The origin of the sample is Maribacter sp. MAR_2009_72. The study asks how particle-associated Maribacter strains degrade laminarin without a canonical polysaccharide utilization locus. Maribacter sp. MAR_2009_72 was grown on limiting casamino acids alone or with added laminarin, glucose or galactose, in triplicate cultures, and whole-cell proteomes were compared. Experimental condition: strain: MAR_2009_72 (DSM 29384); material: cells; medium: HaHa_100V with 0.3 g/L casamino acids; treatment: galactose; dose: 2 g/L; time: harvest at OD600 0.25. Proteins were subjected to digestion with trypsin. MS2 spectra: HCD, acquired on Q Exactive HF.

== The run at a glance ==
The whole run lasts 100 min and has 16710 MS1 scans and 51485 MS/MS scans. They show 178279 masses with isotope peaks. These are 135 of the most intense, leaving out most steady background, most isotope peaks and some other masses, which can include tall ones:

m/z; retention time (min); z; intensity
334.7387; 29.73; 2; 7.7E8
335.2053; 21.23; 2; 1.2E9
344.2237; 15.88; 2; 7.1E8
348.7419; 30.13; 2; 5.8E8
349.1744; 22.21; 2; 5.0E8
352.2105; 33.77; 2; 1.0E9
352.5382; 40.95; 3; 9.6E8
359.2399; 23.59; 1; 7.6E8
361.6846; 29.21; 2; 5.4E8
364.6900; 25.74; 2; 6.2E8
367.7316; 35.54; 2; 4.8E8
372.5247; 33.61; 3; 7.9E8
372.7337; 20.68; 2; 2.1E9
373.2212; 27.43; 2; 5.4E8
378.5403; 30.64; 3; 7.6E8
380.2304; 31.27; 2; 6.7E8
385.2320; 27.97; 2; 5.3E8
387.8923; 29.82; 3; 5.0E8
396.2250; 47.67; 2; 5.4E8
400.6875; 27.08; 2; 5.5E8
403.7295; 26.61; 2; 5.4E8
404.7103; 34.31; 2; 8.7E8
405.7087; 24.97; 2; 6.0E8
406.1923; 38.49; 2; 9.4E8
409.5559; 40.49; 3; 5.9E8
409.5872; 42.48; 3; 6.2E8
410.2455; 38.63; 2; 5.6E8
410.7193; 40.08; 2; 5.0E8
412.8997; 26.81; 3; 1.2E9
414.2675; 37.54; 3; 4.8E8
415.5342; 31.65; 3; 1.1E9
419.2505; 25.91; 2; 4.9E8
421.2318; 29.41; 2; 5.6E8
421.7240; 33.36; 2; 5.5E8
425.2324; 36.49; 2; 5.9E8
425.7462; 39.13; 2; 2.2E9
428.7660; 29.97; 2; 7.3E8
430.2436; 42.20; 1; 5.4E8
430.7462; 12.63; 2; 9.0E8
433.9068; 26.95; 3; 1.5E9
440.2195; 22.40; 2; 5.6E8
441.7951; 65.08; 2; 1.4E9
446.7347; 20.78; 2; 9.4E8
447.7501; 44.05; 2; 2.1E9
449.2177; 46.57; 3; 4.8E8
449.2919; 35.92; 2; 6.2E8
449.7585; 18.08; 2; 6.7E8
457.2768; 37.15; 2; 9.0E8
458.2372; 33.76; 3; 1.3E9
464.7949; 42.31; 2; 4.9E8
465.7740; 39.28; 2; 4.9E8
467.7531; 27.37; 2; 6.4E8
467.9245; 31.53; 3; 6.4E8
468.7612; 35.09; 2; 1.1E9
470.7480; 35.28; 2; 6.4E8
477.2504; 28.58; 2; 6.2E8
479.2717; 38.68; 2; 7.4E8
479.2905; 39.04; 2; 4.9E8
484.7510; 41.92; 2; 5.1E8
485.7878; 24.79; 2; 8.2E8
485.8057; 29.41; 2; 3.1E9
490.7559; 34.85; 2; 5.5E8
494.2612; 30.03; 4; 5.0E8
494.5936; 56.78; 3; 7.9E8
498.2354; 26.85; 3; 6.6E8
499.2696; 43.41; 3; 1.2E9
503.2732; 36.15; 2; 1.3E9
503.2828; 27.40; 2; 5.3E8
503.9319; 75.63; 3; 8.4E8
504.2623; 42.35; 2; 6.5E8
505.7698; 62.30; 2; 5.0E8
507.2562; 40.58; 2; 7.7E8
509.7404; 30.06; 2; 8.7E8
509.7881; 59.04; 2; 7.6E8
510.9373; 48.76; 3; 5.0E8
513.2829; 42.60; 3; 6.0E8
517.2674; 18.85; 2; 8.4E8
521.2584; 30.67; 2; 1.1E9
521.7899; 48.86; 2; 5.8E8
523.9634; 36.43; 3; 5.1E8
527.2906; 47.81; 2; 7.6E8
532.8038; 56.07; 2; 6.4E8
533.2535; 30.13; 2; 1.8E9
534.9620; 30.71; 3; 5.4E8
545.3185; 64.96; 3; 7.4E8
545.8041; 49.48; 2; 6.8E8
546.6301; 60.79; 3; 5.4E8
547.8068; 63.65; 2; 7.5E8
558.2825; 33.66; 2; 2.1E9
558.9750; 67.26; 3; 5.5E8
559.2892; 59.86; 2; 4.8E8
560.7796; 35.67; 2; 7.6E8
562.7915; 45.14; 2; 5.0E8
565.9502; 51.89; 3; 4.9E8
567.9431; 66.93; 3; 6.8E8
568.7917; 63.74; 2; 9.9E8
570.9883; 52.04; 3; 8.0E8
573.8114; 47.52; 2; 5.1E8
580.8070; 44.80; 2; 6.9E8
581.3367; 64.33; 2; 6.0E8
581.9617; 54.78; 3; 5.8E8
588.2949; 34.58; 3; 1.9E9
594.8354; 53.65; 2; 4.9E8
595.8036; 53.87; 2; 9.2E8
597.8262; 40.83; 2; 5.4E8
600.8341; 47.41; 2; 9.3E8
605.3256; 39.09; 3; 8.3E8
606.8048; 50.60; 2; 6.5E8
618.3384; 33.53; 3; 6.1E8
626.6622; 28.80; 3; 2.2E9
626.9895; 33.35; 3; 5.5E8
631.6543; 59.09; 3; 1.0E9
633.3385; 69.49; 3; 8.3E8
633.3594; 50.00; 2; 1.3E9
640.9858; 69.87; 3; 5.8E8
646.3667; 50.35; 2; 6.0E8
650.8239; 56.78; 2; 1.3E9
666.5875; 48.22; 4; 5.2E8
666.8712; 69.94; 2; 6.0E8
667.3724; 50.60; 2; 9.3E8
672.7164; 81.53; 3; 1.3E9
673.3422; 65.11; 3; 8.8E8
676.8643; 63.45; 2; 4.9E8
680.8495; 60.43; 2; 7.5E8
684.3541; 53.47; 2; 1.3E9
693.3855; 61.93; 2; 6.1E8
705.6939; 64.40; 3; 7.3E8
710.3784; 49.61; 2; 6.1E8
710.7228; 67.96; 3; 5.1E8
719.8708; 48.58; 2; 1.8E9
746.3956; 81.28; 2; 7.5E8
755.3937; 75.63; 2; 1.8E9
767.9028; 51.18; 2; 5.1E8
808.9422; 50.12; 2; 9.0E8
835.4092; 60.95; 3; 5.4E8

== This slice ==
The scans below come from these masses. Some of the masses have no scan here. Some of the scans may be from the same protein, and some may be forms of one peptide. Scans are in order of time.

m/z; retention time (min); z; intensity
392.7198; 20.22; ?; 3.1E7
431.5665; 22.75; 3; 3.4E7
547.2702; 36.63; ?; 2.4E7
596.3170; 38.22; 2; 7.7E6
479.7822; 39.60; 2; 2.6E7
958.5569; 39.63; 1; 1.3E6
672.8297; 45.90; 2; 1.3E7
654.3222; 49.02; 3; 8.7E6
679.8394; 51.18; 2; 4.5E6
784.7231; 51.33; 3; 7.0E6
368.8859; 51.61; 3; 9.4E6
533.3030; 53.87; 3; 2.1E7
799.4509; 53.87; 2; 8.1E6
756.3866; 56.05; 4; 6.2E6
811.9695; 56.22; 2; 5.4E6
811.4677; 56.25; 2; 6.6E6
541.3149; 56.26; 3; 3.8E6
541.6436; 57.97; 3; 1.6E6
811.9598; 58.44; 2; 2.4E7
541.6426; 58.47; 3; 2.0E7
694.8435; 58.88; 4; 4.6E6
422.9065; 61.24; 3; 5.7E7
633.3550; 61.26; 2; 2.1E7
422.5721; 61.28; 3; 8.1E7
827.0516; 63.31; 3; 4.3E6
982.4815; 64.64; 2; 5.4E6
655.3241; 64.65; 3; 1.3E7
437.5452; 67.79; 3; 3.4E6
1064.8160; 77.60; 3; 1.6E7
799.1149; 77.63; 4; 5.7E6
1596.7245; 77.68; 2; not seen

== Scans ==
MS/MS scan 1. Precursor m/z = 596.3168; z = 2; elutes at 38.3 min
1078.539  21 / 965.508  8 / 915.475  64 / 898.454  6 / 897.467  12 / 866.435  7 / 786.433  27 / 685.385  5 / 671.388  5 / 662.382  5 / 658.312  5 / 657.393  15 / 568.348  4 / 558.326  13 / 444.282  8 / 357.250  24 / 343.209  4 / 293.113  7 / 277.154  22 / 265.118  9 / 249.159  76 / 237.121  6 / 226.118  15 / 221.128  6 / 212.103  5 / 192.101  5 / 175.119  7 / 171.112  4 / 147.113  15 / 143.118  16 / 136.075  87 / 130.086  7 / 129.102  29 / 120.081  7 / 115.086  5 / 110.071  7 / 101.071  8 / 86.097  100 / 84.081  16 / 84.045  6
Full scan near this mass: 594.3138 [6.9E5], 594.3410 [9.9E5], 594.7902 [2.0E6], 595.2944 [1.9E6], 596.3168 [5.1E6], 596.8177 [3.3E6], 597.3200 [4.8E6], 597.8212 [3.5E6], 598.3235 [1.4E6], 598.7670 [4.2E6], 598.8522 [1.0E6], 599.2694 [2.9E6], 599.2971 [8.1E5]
Top hit: IYEEVNSPLK
Probability: 99%
Other possibilities: -
Annotated peaks: 84.05 is imm. E-H2O; 84.08 is imm. K-NH3; 86.10 is imm. L/I; 129.10 is y(1)-H2O; 130.09 is y(1)-NH3; 136.08 is imm. Y; 147.11 is y(1); 249.16 is a(2); 265.12 is int YE-CO; 277.15 is b(2); 293.11 is int YE; 357.25 is y(3); 444.28 is y(4); 558.33 is y(5); 657.39 is y(6); 786.43 is y(7); 897.47 is y(8)-H2O; 898.45 is y(8)-NH3; 915.48 is y(8); 1078.54 is y(9)

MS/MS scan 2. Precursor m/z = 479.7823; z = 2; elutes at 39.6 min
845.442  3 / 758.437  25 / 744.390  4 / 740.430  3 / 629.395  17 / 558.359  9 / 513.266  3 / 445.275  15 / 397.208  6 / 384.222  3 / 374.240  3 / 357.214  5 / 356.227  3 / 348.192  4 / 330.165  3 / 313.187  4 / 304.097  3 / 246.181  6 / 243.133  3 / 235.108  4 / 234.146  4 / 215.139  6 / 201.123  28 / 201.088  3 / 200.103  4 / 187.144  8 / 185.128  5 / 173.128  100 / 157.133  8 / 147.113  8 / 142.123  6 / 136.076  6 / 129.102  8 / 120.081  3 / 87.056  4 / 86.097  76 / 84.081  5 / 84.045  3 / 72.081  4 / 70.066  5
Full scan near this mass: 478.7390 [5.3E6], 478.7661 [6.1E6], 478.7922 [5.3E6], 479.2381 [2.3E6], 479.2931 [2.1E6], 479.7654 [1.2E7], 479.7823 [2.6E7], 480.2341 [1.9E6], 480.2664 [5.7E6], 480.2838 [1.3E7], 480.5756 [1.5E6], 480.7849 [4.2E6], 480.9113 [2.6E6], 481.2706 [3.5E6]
Top hit: SLEALAQVK
Probability: 99%
Other possibilities: -
Annotated peaks: 72.08 is imm. V; 84.05 is imm. E-H2O; 84.08 is imm. K-NH3; 86.10 is imm. L/I; 129.10 is y(1)-H2O; 147.11 is y(1); 157.13 is int AL-CO; 173.13 is a(2); 185.13 is int AL; 200.10 is int AQ; 201.09 is int EA; 201.12 is b(2); 215.14 is int LE-CO; 243.13 is int LE; 246.18 is y(2); 313.19 is int LAQ; 330.17 is b(3); 356.23 is y(3)-H2O; 357.21 is y(3)-NH3; 374.24 is y(3); 384.22 is int ALAQ; 445.28 is y(4); 558.36 is y(5); 629.40 is y(6); 740.43 is y(7)-H2O; 758.44 is y(7)

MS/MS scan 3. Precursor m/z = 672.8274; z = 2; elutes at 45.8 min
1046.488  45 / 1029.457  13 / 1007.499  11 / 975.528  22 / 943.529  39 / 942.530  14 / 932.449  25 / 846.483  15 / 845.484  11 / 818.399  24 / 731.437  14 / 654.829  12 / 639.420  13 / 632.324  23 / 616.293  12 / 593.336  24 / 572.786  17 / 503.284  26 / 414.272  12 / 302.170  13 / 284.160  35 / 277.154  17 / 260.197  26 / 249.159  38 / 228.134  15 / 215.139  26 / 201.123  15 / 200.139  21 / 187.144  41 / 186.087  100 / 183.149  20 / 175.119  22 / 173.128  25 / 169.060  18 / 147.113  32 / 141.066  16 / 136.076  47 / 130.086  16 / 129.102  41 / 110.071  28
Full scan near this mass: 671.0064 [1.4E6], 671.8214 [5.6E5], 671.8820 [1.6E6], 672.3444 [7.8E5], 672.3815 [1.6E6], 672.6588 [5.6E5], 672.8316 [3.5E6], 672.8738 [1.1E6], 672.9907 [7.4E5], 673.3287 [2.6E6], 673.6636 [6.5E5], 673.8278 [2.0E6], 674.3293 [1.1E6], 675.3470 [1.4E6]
Top hit: ANINNWENELK
Probability: 90%
Other possibilities: -
Annotated peaks: 129.10 is y(1)-H2O; 130.09 is y(1)-NH3; 147.11 is y(1); 169.06 is b(2)-NH3; 186.09 is b(2); 260.20 is y(2); 503.28 is y(4); 632.32 is y(5); 818.40 is y(6); 932.45 is y(7); 1029.46 is y(8)-NH3; 1046.49 is y(8)

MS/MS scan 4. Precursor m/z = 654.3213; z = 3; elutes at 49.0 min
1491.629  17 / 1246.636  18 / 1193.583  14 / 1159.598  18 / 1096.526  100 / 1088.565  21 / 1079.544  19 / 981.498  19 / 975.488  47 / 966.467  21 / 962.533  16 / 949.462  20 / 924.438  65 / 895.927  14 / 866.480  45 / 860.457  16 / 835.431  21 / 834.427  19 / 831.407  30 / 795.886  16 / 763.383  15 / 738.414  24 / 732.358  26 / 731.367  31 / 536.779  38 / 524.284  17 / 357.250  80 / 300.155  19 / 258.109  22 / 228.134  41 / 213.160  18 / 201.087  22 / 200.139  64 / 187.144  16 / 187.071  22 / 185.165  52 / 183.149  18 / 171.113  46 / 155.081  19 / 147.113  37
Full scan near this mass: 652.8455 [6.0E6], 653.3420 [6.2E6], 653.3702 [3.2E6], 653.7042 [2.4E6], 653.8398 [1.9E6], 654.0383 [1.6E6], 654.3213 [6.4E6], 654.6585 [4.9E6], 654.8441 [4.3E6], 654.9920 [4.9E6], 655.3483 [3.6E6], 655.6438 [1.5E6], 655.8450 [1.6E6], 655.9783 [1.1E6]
Top hit: IGEAETNSAIDKMEDPIK
Probability: 99%
Other possibilities: -
Annotated peaks: 147.11 is y(1); 171.11 is b(2); 187.07 is int GE; 201.09 is int EA; 258.11 is int GEA; 300.16 is b(3); 357.25 is y(3); 731.37 is y(13)^2+; 732.36 is y(6); 795.89 is y(14)^2+; 831.41 is y(15)^2+; 860.46 is y(7); 895.93 is y(16)^2+; 924.44 is y(17)^2+; 975.49 is y(8); 1088.57 is y(9); 1159.60 is y(10); 1246.64 is y(11)

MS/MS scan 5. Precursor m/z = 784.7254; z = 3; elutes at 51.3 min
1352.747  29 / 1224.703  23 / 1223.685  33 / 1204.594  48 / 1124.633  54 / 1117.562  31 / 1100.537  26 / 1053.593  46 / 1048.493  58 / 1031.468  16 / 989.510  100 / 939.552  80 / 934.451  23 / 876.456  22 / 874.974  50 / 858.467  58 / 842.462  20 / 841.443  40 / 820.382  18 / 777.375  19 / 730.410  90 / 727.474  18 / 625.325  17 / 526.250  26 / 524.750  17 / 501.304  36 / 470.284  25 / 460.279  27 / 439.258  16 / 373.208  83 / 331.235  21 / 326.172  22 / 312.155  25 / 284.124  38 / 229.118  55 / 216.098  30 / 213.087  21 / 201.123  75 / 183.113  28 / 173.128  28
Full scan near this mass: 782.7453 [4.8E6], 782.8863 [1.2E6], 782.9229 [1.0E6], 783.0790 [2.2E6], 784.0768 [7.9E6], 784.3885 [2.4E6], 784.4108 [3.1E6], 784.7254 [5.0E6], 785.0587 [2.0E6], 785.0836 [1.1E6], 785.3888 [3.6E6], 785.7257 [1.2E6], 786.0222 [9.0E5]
Top hit: VETEKFEANVSQMQGNVEALK isolated at M+1
Probability: 99%
Other possibilities: -
Annotated peaks: 201.12 is a(2); 216.10 is int SQ; 229.12 is b(2); 312.16 is b(3)-H2O; 331.24 is y(3); 460.28 is y(4); 524.75 is b(9)^2+; 730.41 is y(7); 841.44 is y(8)-NH3; 858.47 is y(8); 934.45 is b(8); 989.51 is y(9); 1031.47 is b(9)-NH3; 1048.49 is b(9); 1100.54 is y(10)-NH3; 1117.56 is y(10); 1204.59 is y(11)

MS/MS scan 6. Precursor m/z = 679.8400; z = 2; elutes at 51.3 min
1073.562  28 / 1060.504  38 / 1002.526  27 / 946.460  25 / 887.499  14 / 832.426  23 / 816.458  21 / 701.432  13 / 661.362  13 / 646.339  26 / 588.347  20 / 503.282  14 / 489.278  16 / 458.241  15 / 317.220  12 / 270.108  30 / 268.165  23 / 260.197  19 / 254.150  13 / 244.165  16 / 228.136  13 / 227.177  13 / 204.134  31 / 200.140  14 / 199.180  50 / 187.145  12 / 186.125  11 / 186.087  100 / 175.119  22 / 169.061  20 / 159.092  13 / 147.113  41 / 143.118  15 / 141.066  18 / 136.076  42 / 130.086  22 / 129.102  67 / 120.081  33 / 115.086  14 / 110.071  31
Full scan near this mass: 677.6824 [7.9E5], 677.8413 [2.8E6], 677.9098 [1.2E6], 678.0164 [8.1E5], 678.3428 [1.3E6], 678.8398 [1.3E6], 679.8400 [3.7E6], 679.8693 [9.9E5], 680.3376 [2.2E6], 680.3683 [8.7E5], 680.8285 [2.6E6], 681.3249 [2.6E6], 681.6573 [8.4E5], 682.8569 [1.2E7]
Against scan 3, this peptide measures about 14.03 Da heavier. The peaks in common include that scan's b(2), y(1), y(2) and y(4). Shifted by that mass: that scan's y(5) to 646.34, y(6) to 832.43, y(7) to 946.46, y(8) to 1060.50.
Top hit: ANINNWE[Methyl]NELK
Probability: 85%
Other possibilities: -
Annotated peaks: 129.10 is y(1)-H2O; 130.09 is y(1)-NH3; 147.11 is y(1); 159.09 is imm. W; 169.06 is b(2)-NH3; 186.09 is b(2); 260.20 is y(2); 503.28 is y(4); 646.34 is y(5); 832.43 is y(6); 946.46 is y(7); 1060.50 is y(8)

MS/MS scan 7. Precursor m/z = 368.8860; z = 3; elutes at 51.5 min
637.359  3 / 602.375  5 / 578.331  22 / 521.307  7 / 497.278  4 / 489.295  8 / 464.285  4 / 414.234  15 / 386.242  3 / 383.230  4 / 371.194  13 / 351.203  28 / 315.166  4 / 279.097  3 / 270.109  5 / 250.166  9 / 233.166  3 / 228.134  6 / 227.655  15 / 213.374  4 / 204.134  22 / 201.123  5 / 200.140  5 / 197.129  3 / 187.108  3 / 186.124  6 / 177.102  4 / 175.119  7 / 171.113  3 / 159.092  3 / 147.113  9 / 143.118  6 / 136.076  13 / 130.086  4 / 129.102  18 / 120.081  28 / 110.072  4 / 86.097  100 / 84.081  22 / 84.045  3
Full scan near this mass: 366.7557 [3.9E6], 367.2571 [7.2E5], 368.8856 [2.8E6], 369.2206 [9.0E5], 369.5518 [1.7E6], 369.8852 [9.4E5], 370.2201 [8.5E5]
Top hit: AKDVLGGLFGK
Probability: 99%
Other possibilities: -
Annotated peaks: 84.08 is imm. K-NH3; 86.10 is imm. L/I; 120.08 is imm. F; 129.10 is y(1)-H2O; 130.09 is y(1)-NH3; 143.12 is int LG-CO; 147.11 is y(1); 171.11 is int LG; 186.12 is y(2)-H2O; 187.11 is y(2)-NH3; 200.14 is b(2); 204.13 is y(2); 228.13 is int LGG; 315.17 is b(3); 351.20 is y(3); 386.24 is a(4); 414.23 is b(4); 464.29 is y(4); 521.31 is y(5); 578.33 is y(6)

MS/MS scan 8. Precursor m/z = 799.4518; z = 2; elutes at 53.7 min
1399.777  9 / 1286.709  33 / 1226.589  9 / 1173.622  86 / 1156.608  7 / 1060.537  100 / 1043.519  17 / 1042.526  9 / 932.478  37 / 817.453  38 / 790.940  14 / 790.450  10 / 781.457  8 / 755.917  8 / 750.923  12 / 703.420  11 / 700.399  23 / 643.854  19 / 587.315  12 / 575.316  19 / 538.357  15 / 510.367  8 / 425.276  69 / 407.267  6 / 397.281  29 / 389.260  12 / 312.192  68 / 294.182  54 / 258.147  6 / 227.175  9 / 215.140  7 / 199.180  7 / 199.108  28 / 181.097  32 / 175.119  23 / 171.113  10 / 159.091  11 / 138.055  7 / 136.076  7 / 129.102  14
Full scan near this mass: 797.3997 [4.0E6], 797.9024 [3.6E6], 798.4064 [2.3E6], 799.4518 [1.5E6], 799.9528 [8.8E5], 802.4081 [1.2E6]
Top hit: PTLLIQDNKGETLR
Probability: 99%
Other possibilities: -
Annotated peaks: 171.11 is a(2); 175.12 is y(1); 181.10 is b(2)-H2O; 199.11 is b(2); 199.18 is int LL-CO; 215.14 is int TL; 227.18 is int LL; 294.18 is b(3)-H2O; 312.19 is b(3); 397.28 is a(4); 407.27 is b(4)-H2O; 425.28 is b(4); 510.37 is a(5); 538.36 is b(5); 575.32 is y(5); 587.32 is y(10)^2+; 643.85 is y(11)^2+; 700.40 is y(12)^2+; 750.92 is y(13)^2+; 790.45 is precursor-H2O^2+; 790.94 is precursor-NH3^2+; 817.45 is y(7); 932.48 is y(8); 1042.53 is y(9)-H2O; 1043.52 is y(9)-NH3; 1060.54 is y(9); 1173.62 is y(10); 1286.71 is y(11)

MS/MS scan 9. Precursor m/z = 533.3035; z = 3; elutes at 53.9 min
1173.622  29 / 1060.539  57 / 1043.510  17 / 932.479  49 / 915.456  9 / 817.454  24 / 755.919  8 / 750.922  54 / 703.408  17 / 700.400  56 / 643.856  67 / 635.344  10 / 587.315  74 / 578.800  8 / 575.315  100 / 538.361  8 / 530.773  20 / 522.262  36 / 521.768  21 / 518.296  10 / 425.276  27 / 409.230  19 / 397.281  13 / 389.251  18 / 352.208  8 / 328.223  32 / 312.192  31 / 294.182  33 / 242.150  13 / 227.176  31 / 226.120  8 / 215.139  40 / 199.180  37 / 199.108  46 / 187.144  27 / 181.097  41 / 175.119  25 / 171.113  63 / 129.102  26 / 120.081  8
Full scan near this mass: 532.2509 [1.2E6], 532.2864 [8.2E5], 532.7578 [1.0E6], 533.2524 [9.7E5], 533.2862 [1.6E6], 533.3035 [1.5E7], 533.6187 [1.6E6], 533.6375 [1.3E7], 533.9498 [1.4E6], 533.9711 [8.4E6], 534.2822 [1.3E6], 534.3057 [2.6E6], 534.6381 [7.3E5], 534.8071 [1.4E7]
Same neutral mass as scan 8, in a different charge state and at about the same time. The peaks in common include that scan's y(7), y(8), y(9), y(10), y(10)^2+, y(11)^2+, y(12)^2+ and y(13)^2+.
Top hit: PTLLIQDNKGETLR
Probability: 99%
Other possibilities: -
Annotated peaks: 171.11 is a(2); 175.12 is y(1); 181.10 is b(2)-H2O; 187.14 is int TL-CO; 199.11 is b(2); 199.18 is int LL-CO; 215.14 is int TL; 227.18 is int LL; 242.15 is int IQ; 294.18 is b(3)-H2O; 312.19 is b(3); 328.22 is int TLL; 352.21 is y(6)^2+; 389.25 is y(3); 397.28 is a(4); 409.23 is y(7)^2+; 425.28 is b(4); 518.30 is y(4); 521.77 is y(9)-H2O^2+; 522.26 is y(9)-NH3^2+; 530.77 is y(9)^2+; 538.36 is b(5); 575.32 is y(5); 578.80 is y(10)-NH3^2+; 587.32 is y(10)^2+; 635.34 is y(11)-NH3^2+; 643.86 is y(11)^2+; 700.40 is y(12)^2+; 703.41 is y(6); 750.92 is y(13)^2+; 817.45 is y(7); 915.46 is y(8)-NH3; 932.48 is y(8); 1043.51 is y(9)-NH3; 1060.54 is y(9); 1173.62 is y(10)

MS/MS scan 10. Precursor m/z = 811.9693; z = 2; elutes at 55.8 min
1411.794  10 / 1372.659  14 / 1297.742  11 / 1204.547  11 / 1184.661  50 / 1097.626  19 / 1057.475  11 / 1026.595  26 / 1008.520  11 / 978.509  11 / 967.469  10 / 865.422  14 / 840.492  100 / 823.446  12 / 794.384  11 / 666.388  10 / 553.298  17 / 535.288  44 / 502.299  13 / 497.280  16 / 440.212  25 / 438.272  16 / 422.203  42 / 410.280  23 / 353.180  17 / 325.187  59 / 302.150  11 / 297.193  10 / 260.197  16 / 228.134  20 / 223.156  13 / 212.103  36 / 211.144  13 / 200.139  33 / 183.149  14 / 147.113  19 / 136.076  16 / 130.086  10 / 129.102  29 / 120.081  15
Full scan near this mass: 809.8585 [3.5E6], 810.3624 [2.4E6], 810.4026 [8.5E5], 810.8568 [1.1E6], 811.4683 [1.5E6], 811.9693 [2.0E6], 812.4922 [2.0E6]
Top hit: LPNISASVPQLNGAIK isolated at M+1
Probability: 99%
Other possibilities: -
Annotated peaks: 129.10 is y(1)-H2O; 130.09 is y(1)-NH3; 147.11 is y(1); 183.15 is a(2); 200.14 is int NI-CO; 211.14 is b(2); 212.10 is int PN; 228.13 is int NI; 260.20 is y(2); 297.19 is a(3); 325.19 is b(3); 438.27 is b(4); 502.30 is y(5); 840.49 is y(8); 1026.60 is y(10); 1097.63 is y(11); 1184.66 is y(12); 1297.74 is y(13); 1411.79 is y(14)

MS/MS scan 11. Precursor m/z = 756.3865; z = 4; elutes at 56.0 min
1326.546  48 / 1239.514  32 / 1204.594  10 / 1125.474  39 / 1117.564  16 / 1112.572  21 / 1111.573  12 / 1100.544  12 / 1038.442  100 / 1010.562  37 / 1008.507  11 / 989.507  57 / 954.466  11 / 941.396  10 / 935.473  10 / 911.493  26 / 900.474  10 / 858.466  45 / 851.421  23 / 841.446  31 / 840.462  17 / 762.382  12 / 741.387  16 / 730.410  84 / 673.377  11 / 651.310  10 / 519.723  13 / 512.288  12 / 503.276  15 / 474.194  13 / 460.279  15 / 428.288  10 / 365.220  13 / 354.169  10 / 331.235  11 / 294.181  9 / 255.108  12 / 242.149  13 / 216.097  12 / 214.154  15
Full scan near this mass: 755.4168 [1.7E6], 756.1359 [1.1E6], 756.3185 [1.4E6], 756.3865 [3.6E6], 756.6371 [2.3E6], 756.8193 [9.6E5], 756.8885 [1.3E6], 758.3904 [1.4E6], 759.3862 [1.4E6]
Top hit: QLEATKVETEKFEANVSQMQGNVEALK isolated at M+1
Probability: 85%
Other possibilities: -
Annotated peaks: 214.15 is a(2); 216.10 is int SQ; 242.15 is b(2); 331.24 is y(3); 354.17 is b(3)-NH3; 460.28 is y(4); 730.41 is y(7); 840.46 is y(8)-H2O; 841.45 is y(8)-NH3; 851.42 is b(15)-NH3^2+; 858.47 is y(8); 989.51 is y(9); 1008.51 is b(18)-NH3^2+; 1100.54 is y(10)-NH3; 1117.56 is y(10); 1204.59 is y(11)

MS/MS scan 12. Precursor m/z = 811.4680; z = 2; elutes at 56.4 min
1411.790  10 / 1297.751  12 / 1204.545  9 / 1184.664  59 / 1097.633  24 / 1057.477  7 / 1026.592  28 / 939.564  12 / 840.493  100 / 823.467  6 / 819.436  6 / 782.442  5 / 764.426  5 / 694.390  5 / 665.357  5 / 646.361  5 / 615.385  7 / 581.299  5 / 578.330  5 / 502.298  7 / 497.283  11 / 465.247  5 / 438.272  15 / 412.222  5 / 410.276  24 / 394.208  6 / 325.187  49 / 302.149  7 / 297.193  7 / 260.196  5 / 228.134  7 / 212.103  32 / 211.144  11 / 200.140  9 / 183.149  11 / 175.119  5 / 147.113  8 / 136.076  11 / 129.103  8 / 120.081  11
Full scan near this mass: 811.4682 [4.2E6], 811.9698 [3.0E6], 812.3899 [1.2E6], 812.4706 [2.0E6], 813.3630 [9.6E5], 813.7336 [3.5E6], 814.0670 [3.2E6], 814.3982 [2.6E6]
Top hit: LPNISASVPQLNGAIK
Probability: 99%
Other possibilities: -
Annotated peaks: 129.10 is y(1)-H2O; 147.11 is y(1); 183.15 is a(2); 200.14 is int NI-CO; 211.14 is b(2); 212.10 is int PN; 228.13 is int NI; 260.20 is y(2); 297.19 is a(3); 325.19 is b(3); 410.28 is a(4); 412.22 is int PNIS; 438.27 is b(4); 502.30 is y(5); 578.33 is b(6)-H2O; 615.39 is y(6); 665.36 is b(7)-H2O; 764.43 is b(8)-H2O; 782.44 is b(8); 823.47 is y(8)-NH3; 840.49 is y(8); 939.56 is y(9); 1026.59 is y(10); 1097.63 is y(11); 1184.66 is y(12); 1297.75 is y(13); 1411.79 is y(14)

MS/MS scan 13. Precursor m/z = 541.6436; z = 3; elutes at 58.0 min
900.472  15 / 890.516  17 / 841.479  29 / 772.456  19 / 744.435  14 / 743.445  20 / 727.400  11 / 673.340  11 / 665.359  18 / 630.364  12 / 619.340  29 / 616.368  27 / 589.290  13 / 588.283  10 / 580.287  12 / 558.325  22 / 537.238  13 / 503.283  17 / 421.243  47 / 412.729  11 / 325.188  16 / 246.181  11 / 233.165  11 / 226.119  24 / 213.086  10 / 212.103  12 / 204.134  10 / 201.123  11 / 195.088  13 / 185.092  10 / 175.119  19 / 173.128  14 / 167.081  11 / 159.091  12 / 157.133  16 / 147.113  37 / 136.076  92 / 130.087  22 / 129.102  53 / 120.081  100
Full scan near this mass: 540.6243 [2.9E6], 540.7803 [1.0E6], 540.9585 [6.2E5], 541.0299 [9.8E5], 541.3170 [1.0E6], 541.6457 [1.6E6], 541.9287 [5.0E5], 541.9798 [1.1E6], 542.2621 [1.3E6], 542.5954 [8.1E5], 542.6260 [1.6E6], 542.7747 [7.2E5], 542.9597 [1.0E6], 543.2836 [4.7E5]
Relative to scan 12, this peptide measures about 0.99 Da heavier. The peaks in common include scan 12's b(3) and y(1). Shifted by that mass: that scan's y(5) to 503.28, y(6) to 616.37, y(8) to 841.48.
Top hit: LPNISASVPQLN[Deamidated]GAIK
Probability: 85%
Other possibilities: -
Annotated peaks: 129.10 is y(1)-H2O; 130.09 is y(1)-NH3; 147.11 is y(1); 325.19 is b(3); 412.73 is y(8)-NH3^2+; 421.24 is y(8)^2+; 503.28 is y(5); 616.37 is y(6); 665.36 is b(7)-H2O; 727.40 is y(7)-NH3; 841.48 is y(8)

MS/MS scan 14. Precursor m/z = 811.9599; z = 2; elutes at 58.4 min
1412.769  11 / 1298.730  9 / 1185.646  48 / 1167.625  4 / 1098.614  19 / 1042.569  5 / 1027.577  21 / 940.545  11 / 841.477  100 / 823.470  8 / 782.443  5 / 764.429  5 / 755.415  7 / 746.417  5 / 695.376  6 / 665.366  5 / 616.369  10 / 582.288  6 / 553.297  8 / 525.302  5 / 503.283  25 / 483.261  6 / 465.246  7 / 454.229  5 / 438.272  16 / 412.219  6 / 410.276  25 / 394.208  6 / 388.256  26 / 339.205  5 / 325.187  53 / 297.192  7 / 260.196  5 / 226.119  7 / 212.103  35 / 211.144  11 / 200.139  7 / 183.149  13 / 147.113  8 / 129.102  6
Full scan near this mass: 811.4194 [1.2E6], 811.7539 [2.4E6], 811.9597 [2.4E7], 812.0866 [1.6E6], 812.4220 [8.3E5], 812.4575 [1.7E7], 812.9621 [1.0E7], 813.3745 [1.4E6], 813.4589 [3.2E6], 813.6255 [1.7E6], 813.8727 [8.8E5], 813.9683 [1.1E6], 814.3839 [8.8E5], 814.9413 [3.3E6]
The same neutral mass as scan 13, at another charge and at about the same time. The peaks in common include that scan's b(3), y(1), y(5), y(6) and y(8).
Top hit: LPNISASVPQLN[Deamidated]GAIK
Probability: 99%
Other possibilities: -
Annotated peaks: 129.10 is y(1)-H2O; 147.11 is y(1); 183.15 is a(2); 211.14 is b(2); 212.10 is int PN; 226.12 is int PQ; 260.20 is y(2); 297.19 is a(3); 325.19 is b(3); 339.21 is int PQL; 388.26 is y(4); 410.28 is a(4); 412.22 is int PNIS; 438.27 is b(4); 454.23 is int PQLN[Deamidated]; 503.28 is y(5); 525.30 is b(5); 582.29 is int PQLN[Deamidated]GA; 616.37 is y(6); 665.37 is b(7)-H2O; 746.42 is y(15)-H2O^2+; 755.42 is y(15)^2+; 764.43 is b(8)-H2O; 782.44 is b(8); 841.48 is y(8); 940.55 is y(9); 1027.58 is y(10); 1098.61 is y(11); 1185.65 is y(12); 1298.73 is y(13); 1412.77 is y(14)

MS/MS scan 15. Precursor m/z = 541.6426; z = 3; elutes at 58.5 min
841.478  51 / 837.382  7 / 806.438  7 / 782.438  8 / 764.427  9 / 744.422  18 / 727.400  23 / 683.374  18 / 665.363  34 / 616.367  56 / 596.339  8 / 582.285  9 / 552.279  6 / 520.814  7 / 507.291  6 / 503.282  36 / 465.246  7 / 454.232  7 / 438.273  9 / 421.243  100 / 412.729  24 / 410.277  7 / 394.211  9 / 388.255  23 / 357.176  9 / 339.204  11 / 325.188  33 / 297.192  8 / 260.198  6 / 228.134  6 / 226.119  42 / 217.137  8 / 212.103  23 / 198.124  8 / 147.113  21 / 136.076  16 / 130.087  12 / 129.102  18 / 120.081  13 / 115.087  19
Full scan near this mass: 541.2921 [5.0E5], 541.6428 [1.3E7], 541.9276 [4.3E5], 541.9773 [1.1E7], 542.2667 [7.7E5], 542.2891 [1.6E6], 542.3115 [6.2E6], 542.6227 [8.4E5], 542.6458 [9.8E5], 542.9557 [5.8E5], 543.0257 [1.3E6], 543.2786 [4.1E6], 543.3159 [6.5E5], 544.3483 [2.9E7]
The same neutral mass as scan 14, at another charge and at about the same time. Shared peaks include scan 14's b(4), b(8), y(1), y(2), y(4), y(5), y(6) and y(8).
Top hit: LPNISASVPQLN[Deamidated]GAIK
Probability: 99%
Other possibilities: -
Annotated peaks: 129.10 is y(1)-H2O; 130.09 is y(1)-NH3; 147.11 is y(1); 198.12 is int PQ-CO; 212.10 is int PN; 226.12 is int PQ; 228.13 is int NI; 260.20 is y(2); 297.19 is a(3); 325.19 is b(3); 339.20 is int PQL; 357.18 is int QLN[Deamidated]; 388.26 is y(4); 410.28 is a(4); 412.73 is y(8)-NH3^2+; 421.24 is y(8)^2+; 438.27 is b(4); 454.23 is int PQLN[Deamidated]; 503.28 is y(5); 507.29 is b(5)-H2O; 582.29 is int PQLN[Deamidated]GA; 596.34 is b(6); 616.37 is y(6); 665.36 is b(7)-H2O; 683.37 is b(7); 727.40 is y(7)-NH3; 744.42 is y(7); 764.43 is b(8)-H2O; 782.44 is b(8); 841.48 is y(8)

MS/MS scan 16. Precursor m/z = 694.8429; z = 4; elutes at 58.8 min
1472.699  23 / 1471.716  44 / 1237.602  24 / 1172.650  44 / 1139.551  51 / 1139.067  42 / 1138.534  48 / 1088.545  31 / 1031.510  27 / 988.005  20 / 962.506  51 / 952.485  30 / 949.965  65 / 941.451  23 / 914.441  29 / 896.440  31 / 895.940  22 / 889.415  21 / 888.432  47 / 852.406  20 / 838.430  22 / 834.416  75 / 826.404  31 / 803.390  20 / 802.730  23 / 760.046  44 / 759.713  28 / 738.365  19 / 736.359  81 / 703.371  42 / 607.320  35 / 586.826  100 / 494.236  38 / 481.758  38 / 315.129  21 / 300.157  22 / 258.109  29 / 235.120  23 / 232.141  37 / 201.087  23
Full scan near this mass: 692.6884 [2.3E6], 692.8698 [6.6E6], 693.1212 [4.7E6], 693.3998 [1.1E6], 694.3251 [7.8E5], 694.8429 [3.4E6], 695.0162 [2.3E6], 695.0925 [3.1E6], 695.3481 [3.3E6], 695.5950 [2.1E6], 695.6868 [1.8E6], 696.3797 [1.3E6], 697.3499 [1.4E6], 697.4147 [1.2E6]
Relative to scan 4, this peptide measures about 815.40 Da heavier. Recurring here: scan 4's b(3). Shifted by that mass, divided by the ion's charge: that scan's y(1) to 962.51 (y(8) here), y(3) to 1172.65 (y(10) here), y(13)^2+ to 1139.07 (y(20)^2+ here).
Top hit: IGEAETNSAIDKMEDPIKMTEQGIR
Probability: 99%
Other possibilities: -
Annotated peaks: 201.09 is int EA; 258.11 is int EQ; 300.16 is b(3); 315.13 is int EQG; 481.76 is y(8)^2+; 586.83 is y(10)^2+; 703.37 is y(6); 759.71 is y(20)^3+; 760.05 is y(20)^3+ M+1; 802.73 is y(21)^3+; 826.40 is y(22)^3+; 834.42 is y(7); 838.43 is y(14)^2+; 888.43 is y(24)^3+; 895.94 is y(15)^2+; 896.44 is y(15)^2+ M+1; 952.49 is y(16)^2+; 962.51 is y(8); 988.01 is y(17)^2+; 1031.51 is y(18)^2+; 1088.55 is y(19)^2+; 1139.07 is y(20)^2+; 1172.65 is y(10)
Looks chimeric with: ALANELPHVTNANMLFDGR, charge 3, m/z 695.02; its peaks: 232.14 is y(2); 494.24 is y(4); 607.32 is y(5); 738.37 is y(6); 852.41 is y(7); 1138.53 is y(10); 1237.60 is y(11); 1471.72 is y(13)

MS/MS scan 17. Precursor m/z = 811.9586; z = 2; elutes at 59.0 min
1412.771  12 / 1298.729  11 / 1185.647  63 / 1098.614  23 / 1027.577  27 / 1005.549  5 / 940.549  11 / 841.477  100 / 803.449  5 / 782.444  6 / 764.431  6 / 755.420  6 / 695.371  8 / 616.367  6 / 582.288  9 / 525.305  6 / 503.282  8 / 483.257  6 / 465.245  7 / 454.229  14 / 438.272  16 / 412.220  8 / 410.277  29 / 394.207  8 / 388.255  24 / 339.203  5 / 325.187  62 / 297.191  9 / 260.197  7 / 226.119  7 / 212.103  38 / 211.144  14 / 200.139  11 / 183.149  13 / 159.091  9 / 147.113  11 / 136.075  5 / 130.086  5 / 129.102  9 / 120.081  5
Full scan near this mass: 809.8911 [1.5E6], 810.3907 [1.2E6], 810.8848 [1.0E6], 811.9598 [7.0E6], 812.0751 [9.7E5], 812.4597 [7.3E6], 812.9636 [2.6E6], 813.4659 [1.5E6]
The same precursor as scan 14. Recurring here: that scan's y(8), y(9), y(10), y(11), y(12), y(13), y(14) and y(15)^2+.
Top hit: LPNISASVPQLN[Deamidated]GAIK
Probability: 99%
Other possibilities: -
Annotated peaks: 129.10 is y(1)-H2O; 130.09 is y(1)-NH3; 147.11 is y(1); 183.15 is a(2); 211.14 is b(2); 212.10 is int PN; 226.12 is int PQ; 260.20 is y(2); 297.19 is a(3); 325.19 is b(3); 339.20 is int PQL; 388.26 is y(4); 410.28 is a(4); 412.22 is int PNIS; 438.27 is b(4); 454.23 is int PQLN[Deamidated]; 483.26 is int PNISA; 503.28 is y(5); 525.31 is b(5); 582.29 is int PQLN[Deamidated]GA; 616.37 is y(6); 755.42 is y(15)^2+; 764.43 is b(8)-H2O; 782.44 is b(8); 803.45 is precursor-NH3^2+; 841.48 is y(8); 940.55 is y(9); 1027.58 is y(10); 1098.61 is y(11); 1185.65 is y(12); 1298.73 is y(13); 1412.77 is y(14)

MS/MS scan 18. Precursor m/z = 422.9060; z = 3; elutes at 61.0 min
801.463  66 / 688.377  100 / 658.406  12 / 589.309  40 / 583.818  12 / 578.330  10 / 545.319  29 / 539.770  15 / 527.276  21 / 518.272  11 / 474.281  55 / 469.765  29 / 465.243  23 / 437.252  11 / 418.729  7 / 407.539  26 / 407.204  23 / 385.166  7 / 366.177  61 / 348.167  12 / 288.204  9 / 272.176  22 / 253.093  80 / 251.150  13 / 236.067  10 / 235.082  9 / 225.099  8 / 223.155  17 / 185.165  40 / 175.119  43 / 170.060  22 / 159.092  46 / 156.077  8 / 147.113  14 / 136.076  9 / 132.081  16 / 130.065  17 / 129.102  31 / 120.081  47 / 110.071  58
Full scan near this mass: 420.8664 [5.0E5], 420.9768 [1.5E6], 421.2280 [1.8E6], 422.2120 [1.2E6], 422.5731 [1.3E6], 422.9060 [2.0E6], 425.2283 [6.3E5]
Top hit: VIDHIVDWLR isolated at M+1
Probability: 99%
Other possibilities: -
Annotated peaks: 110.07 is imm. H; 159.09 is imm. W; 175.12 is y(1); 185.17 is a(2); 223.16 is int HI-CO; 225.10 is int DH-CO; 251.15 is int HI; 253.09 is int DH; 288.20 is y(2); 366.18 is int IDH; 437.25 is a(4); 465.24 is b(4); 469.77 is y(7)^2+; 474.28 is y(3); 518.27 is y(8)-H2O^2+; 527.28 is y(8)^2+; 578.33 is b(5); 583.82 is y(9)^2+; 589.31 is y(4); 688.38 is y(5); 801.46 is y(6)

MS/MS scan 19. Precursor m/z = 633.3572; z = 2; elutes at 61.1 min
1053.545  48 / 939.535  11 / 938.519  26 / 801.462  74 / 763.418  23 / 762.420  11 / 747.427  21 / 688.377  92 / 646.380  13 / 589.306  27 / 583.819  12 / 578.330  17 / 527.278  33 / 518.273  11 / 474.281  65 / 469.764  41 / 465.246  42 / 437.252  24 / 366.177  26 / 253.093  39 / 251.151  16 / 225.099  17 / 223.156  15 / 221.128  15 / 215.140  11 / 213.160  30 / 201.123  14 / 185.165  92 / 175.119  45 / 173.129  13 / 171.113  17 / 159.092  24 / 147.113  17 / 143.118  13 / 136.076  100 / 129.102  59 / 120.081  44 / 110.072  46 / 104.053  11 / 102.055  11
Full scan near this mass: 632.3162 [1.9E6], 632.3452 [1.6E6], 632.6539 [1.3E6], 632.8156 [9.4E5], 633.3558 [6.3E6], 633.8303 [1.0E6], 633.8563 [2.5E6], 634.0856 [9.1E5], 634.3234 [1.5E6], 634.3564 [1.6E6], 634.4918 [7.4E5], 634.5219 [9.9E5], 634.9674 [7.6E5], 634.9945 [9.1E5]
Top hit: VIDHIVDWLR
Probability: 90%
Other possibilities: -
Annotated peaks: 110.07 is imm. H; 159.09 is imm. W; 175.12 is y(1); 185.17 is a(2); 213.16 is b(2); 223.16 is int HI-CO; 225.10 is int DH-CO; 251.15 is int HI; 253.09 is int DH; 366.18 is int IDH; 437.25 is a(4); 465.25 is b(4); 469.76 is y(7)^2+; 474.28 is y(3); 518.27 is y(8)-H2O^2+; 527.28 is y(8)^2+; 578.33 is b(5); 583.82 is y(9)^2+; 589.31 is y(4); 688.38 is y(5); 801.46 is y(6); 938.52 is y(7); 1053.55 is y(8)

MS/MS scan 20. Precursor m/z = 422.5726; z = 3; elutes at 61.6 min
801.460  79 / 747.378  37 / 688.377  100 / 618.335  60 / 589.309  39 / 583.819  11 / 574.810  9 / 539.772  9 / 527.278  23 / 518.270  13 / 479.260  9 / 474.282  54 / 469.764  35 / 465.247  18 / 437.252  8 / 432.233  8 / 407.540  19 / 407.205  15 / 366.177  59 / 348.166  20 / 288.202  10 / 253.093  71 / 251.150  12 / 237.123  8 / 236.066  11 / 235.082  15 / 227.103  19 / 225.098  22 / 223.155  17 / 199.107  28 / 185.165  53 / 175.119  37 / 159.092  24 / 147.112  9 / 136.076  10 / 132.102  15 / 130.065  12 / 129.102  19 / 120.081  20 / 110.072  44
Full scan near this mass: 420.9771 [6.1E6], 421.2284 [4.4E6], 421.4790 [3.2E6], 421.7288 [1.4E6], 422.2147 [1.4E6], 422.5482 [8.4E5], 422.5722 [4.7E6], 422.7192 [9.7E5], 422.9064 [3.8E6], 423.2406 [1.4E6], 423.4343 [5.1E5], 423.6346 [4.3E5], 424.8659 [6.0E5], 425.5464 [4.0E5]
The same neutral mass as scan 19, at another charge and at about the same time. The peaks in common include scan 19's y(1), y(3), y(4), y(5), y(6), y(7)^2+, y(8)^2+ and y(9)^2+.
Top hit: VIDHIVDWLR
Probability: 99%
Other possibilities: -
Annotated peaks: 110.07 is imm. H; 159.09 is imm. W; 175.12 is y(1); 185.17 is a(2); 223.16 is int HI-CO; 225.10 is int DH-CO; 251.15 is int HI; 253.09 is int DH; 288.20 is y(2); 366.18 is int IDH; 437.25 is a(4); 465.25 is b(4); 469.76 is y(7)^2+; 474.28 is y(3); 479.26 is int IDHI; 518.27 is y(8)-H2O^2+; 527.28 is y(8)^2+; 574.81 is y(9)-H2O^2+; 583.82 is y(9)^2+; 589.31 is y(4); 688.38 is y(5); 801.46 is y(6)

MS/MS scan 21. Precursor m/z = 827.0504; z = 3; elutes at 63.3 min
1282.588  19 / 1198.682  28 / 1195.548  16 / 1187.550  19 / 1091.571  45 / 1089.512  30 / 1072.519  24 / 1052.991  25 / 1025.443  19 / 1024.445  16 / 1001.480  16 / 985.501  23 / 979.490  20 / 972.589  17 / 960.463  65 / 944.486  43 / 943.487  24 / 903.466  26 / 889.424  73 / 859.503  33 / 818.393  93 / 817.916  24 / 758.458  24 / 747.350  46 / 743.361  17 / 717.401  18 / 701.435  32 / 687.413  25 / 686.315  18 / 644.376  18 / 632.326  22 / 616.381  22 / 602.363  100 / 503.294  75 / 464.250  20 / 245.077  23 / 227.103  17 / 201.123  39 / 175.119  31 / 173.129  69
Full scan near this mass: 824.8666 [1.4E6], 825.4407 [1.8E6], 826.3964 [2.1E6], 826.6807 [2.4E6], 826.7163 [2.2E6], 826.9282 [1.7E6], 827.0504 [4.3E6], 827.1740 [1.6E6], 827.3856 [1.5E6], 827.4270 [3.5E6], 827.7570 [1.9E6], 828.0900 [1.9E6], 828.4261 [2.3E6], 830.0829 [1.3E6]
Top hit: SIDEELDKAADTTEAAADDELQK isolated at M+1
Probability: 90%
Other possibilities: -
Annotated peaks: 173.13 is a(2); 201.12 is b(2); 632.33 is y(5); 686.32 is b(13)-H2O^2+; 747.35 is y(6); 818.39 is y(7); 889.42 is y(8); 960.46 is y(9); 1001.48 is b(9); 1072.52 is b(10); 1089.51 is y(10); 1187.55 is b(11)

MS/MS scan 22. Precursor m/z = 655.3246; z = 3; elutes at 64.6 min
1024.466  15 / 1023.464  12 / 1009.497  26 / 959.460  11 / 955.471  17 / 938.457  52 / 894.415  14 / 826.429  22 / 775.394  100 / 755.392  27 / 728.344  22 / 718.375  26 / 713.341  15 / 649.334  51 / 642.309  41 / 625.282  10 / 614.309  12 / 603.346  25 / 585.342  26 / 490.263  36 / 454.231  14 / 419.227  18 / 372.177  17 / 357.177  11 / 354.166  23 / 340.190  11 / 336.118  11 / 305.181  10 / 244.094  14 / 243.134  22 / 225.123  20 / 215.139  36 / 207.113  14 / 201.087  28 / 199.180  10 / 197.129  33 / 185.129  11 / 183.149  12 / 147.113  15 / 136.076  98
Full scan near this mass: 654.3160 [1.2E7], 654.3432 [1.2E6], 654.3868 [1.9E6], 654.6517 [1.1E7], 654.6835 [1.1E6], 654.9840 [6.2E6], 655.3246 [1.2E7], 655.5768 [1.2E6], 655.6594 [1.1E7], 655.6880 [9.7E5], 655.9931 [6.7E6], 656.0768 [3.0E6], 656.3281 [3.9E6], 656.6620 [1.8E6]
Top hit: IAQEEALAEAYGDIANASK
Probability: 99%
Other possibilities: -
Annotated peaks: 136.08 is imm. Y; 147.11 is y(1); 185.13 is b(2); 201.09 is int EA; 305.18 is y(3); 336.12 is int YGD; 357.18 is int GDIA; 419.23 is y(4); 490.26 is y(5); 585.34 is y(6)-H2O; 603.35 is y(6); 625.28 is b(6)-NH3; 642.31 is b(6); 718.38 is y(7); 755.39 is b(7); 775.39 is y(8); 826.43 is b(8); 938.46 is y(9); 955.47 is b(9); 1009.50 is y(10)

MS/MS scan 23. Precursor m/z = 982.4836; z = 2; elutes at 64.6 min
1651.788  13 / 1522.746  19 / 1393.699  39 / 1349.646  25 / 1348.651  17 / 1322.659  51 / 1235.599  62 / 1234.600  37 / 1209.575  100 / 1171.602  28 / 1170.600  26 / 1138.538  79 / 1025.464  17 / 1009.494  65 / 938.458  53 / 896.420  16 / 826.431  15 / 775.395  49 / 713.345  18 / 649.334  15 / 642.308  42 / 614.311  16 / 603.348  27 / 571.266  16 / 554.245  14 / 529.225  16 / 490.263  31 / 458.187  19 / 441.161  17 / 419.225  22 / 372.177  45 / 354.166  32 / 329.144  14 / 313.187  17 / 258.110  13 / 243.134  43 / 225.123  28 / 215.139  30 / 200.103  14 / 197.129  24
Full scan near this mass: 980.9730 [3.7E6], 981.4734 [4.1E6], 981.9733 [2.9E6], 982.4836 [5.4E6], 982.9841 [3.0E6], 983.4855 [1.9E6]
Same neutral mass as scan 22, in a different charge state and at about the same time. Recurring here: scan 22's b(6), b(8), y(4), y(5), y(6), y(8), y(9) and y(10).
Top hit: IAQEEALAEAYGDIANASK
Probability: 99%
Other possibilities: -
Annotated peaks: 200.10 is int AQ; 258.11 is int QE; 313.19 is b(3); 329.14 is int AQE; 419.23 is y(4); 458.19 is int AQEE; 490.26 is y(5); 554.25 is b(5)-NH3; 571.27 is b(5); 603.35 is y(6); 614.31 is a(6); 642.31 is b(6); 775.40 is y(8); 826.43 is b(8); 938.46 is y(9); 1009.49 is y(10); 1138.54 is y(11); 1209.58 is y(12); 1322.66 is y(13); 1393.70 is y(14); 1522.75 is y(15); 1651.79 is y(16)

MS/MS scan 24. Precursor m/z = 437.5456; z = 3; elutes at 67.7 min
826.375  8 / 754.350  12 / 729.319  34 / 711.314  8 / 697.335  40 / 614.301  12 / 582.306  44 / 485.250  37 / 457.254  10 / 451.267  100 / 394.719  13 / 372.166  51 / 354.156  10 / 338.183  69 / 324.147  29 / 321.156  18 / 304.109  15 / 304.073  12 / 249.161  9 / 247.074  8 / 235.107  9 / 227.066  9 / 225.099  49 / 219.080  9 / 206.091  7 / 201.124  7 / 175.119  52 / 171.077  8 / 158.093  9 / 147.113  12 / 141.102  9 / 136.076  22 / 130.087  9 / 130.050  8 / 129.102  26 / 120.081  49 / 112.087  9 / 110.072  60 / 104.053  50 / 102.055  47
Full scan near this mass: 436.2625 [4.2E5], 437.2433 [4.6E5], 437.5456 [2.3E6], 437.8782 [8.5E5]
Top hit: HSFLEDMLYR
Probability: 99%
Other possibilities: -
Annotated peaks: 102.06 is imm. E; 104.05 is imm. M; 110.07 is imm. H; 112.09 is imm. R-NH3; 120.08 is imm. F; 136.08 is imm. Y; 158.09 is y(1)-NH3; 175.12 is y(1); 219.08 is int DM-CO; 225.10 is b(2); 235.11 is int SF; 247.07 is int DM; 321.16 is y(2)-NH3; 338.18 is y(2); 354.16 is b(3)-H2O; 372.17 is b(3); 451.27 is y(3); 457.25 is a(4); 485.25 is b(4); 582.31 is y(4); 614.30 is b(5); 697.34 is y(5); 711.31 is b(6)-H2O; 729.32 is b(6); 826.38 is y(6)

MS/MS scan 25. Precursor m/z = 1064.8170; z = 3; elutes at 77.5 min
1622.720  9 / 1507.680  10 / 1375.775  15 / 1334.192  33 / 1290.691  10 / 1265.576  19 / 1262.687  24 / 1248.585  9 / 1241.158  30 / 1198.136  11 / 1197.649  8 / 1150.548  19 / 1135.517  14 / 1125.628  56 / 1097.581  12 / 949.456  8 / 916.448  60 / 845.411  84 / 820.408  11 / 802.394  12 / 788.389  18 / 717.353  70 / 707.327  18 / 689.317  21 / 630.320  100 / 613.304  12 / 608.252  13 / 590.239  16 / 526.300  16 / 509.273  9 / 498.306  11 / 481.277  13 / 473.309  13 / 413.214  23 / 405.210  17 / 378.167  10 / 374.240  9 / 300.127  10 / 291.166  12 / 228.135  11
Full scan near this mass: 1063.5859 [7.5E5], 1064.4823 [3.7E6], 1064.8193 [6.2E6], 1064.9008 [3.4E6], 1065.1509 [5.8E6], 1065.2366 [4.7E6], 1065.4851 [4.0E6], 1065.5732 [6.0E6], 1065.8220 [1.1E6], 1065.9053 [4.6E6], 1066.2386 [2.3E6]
Top hit: TETFEVIEGELASYDGGGADSFAGASPQNSGK isolated at M+1
Probability: 98%
Other possibilities: -
Annotated peaks: 291.17 is y(3); 378.17 is int ETF; 405.21 is y(4); 608.25 is b(5); 630.32 is y(6); 689.32 is b(6)-H2O; 707.33 is b(6); 717.35 is y(7); 788.39 is y(8); 802.39 is b(7)-H2O; 820.41 is b(7); 845.41 is y(9); 916.45 is y(10); 949.46 is b(8); 1135.52 is b(10); 1150.55 is y(12); 1265.58 is y(13); 1507.68 is y(17)

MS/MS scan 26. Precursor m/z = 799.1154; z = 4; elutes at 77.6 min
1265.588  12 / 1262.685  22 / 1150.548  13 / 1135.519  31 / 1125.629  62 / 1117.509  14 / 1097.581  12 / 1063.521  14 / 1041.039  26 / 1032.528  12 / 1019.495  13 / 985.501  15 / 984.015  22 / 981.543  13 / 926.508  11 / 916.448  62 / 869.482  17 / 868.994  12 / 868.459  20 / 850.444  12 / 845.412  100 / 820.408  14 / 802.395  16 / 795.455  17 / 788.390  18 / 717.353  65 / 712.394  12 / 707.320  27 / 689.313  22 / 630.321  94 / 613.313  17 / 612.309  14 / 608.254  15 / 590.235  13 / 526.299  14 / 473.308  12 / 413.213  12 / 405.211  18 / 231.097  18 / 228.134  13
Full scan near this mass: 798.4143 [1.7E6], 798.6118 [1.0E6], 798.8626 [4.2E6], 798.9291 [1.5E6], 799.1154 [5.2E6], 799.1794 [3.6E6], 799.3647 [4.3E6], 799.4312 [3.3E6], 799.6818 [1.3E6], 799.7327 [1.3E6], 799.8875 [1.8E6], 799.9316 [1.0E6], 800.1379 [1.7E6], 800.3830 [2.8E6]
Top hit: TETFEVIEGELASYDGGGADSFAGASPQNSGK isolated at M+2
Probability: 90%
Other possibilities: -
Annotated peaks: 231.10 is b(2); 405.21 is y(4); 608.25 is b(5); 612.31 is y(6)-H2O; 613.31 is y(6)-H2O M+1; 630.32 is y(6); 689.31 is b(6)-H2O; 707.32 is b(6); 717.35 is y(7); 788.39 is y(8); 802.40 is b(7)-H2O; 820.41 is b(7); 845.41 is y(9); 916.45 is y(10); 1063.52 is y(11); 1117.51 is b(10)-H2O; 1135.52 is b(10); 1150.55 is y(12); 1265.59 is y(13)

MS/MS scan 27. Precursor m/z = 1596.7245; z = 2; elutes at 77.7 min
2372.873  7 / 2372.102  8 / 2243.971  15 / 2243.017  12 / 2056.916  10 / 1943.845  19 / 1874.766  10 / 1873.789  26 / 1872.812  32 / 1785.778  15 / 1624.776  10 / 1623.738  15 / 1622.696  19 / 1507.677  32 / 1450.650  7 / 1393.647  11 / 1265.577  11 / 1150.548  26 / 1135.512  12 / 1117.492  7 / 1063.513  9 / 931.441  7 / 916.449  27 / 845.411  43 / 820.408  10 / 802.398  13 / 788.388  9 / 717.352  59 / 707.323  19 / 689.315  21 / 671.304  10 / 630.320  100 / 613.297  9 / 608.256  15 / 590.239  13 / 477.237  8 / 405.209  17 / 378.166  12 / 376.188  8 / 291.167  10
Top hit: TETFEVIEGELASYDGGGADSFAGASPQNSGK isolated at M+1
Probability: 98%
Other possibilities: -
Annotated peaks: 291.17 is y(3); 376.19 is int FEV; 378.17 is int ETF; 405.21 is y(4); 477.24 is int TFEV; 590.24 is b(5)-H2O; 608.26 is b(5); 613.30 is y(6)-NH3; 630.32 is y(6); 689.32 is b(6)-H2O; 707.32 is b(6); 717.35 is y(7); 788.39 is y(8); 802.40 is b(7)-H2O; 820.41 is b(7); 845.41 is y(9); 916.45 is y(10); 931.44 is b(8)-H2O; 1063.51 is y(11); 1117.49 is b(10)-H2O; 1135.51 is b(10); 1150.55 is y(12); 1265.58 is y(13); 1393.65 is y(15); 1450.65 is y(16); 1507.68 is y(17); 1622.70 is y(18); 1785.78 is y(19); 1872.81 is y(20); 1943.85 is y(21); 2056.92 is y(22)

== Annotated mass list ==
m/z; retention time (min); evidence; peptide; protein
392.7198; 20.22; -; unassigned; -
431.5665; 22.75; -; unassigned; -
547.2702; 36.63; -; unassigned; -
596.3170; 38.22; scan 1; IYEEVNSPLK; -
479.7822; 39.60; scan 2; SLEALAQVK; Phage shock protein A (A0A1H4S9K9)
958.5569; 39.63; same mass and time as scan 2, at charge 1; SLEALAQVK; Phage shock protein A (A0A1H4S9K9)
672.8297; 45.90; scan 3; ANINNWENELK; Phage shock protein A (A0A1H4S9K9)
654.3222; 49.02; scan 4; IGEAETNSAIDKMEDPIK; Phage shock protein A (A0A1H4S9K9)
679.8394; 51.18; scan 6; ANINNWE[Methyl]NELK; Phage shock protein A (A0A1H4S9K9)
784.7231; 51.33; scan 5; VETEKFEANVSQMQGNVEALK isolated at M+1; Phage shock protein A (A0A1H4S9K9)
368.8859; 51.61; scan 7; AKDVLGGLFGK; -
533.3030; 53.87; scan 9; PTLLIQDNKGETLR; -
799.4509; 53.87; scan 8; PTLLIQDNKGETLR; -
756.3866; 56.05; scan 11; QLEATKVETEKFEANVSQMQGNVEALK isolated at M+1; Phage shock protein A (A0A1H4S9K9)
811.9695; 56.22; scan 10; LPNISASVPQLNGAIK isolated at M+1; -
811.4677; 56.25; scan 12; LPNISASVPQLNGAIK; -
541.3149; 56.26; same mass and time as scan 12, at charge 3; LPNISASVPQLNGAIK; -
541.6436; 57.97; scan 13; LPNISASVPQLN[Deamidated]GAIK; -
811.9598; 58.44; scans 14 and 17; LPNISASVPQLN[Deamidated]GAIK; -
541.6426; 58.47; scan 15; LPNISASVPQLN[Deamidated]GAIK; -
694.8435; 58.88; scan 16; IGEAETNSAIDKMEDPIKMTEQGIR; Phage shock protein A (A0A1H4S9K9)
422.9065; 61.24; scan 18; VIDHIVDWLR isolated at M+1; -
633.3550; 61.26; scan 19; VIDHIVDWLR; -
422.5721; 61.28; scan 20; VIDHIVDWLR; -
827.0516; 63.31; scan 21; SIDEELDKAADTTEAAADDELQK isolated at M+1; Phage shock protein A (A0A1H4S9K9)
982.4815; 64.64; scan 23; IAQEEALAEAYGDIANASK; Phage shock protein A (A0A1H4S9K9)
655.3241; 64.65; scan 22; IAQEEALAEAYGDIANASK; Phage shock protein A (A0A1H4S9K9)
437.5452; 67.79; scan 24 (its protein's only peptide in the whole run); HSFLEDMLYR; Universal stress protein (A0ABU7IU76) (rests on one peptide)
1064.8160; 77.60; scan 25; TETFEVIEGELASYDGGGADSFAGASPQNSGK isolated at M+1; -
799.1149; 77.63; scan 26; TETFEVIEGELASYDGGGADSFAGASPQNSGK isolated at M+2; -
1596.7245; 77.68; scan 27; TETFEVIEGELASYDGGGADSFAGASPQNSGK isolated at M+1; -

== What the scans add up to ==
- Scans 2, 3, 4, 5, 6, 11, 16, 21, 22 and 23: 8 peptides of Phage shock protein A (SAMN05192540_3094, A0A1H4S9K9, Maribacter dokdonensis). These scans cover residues 10-34, 43-51, 109-146 and 184-225 of its 237 residues.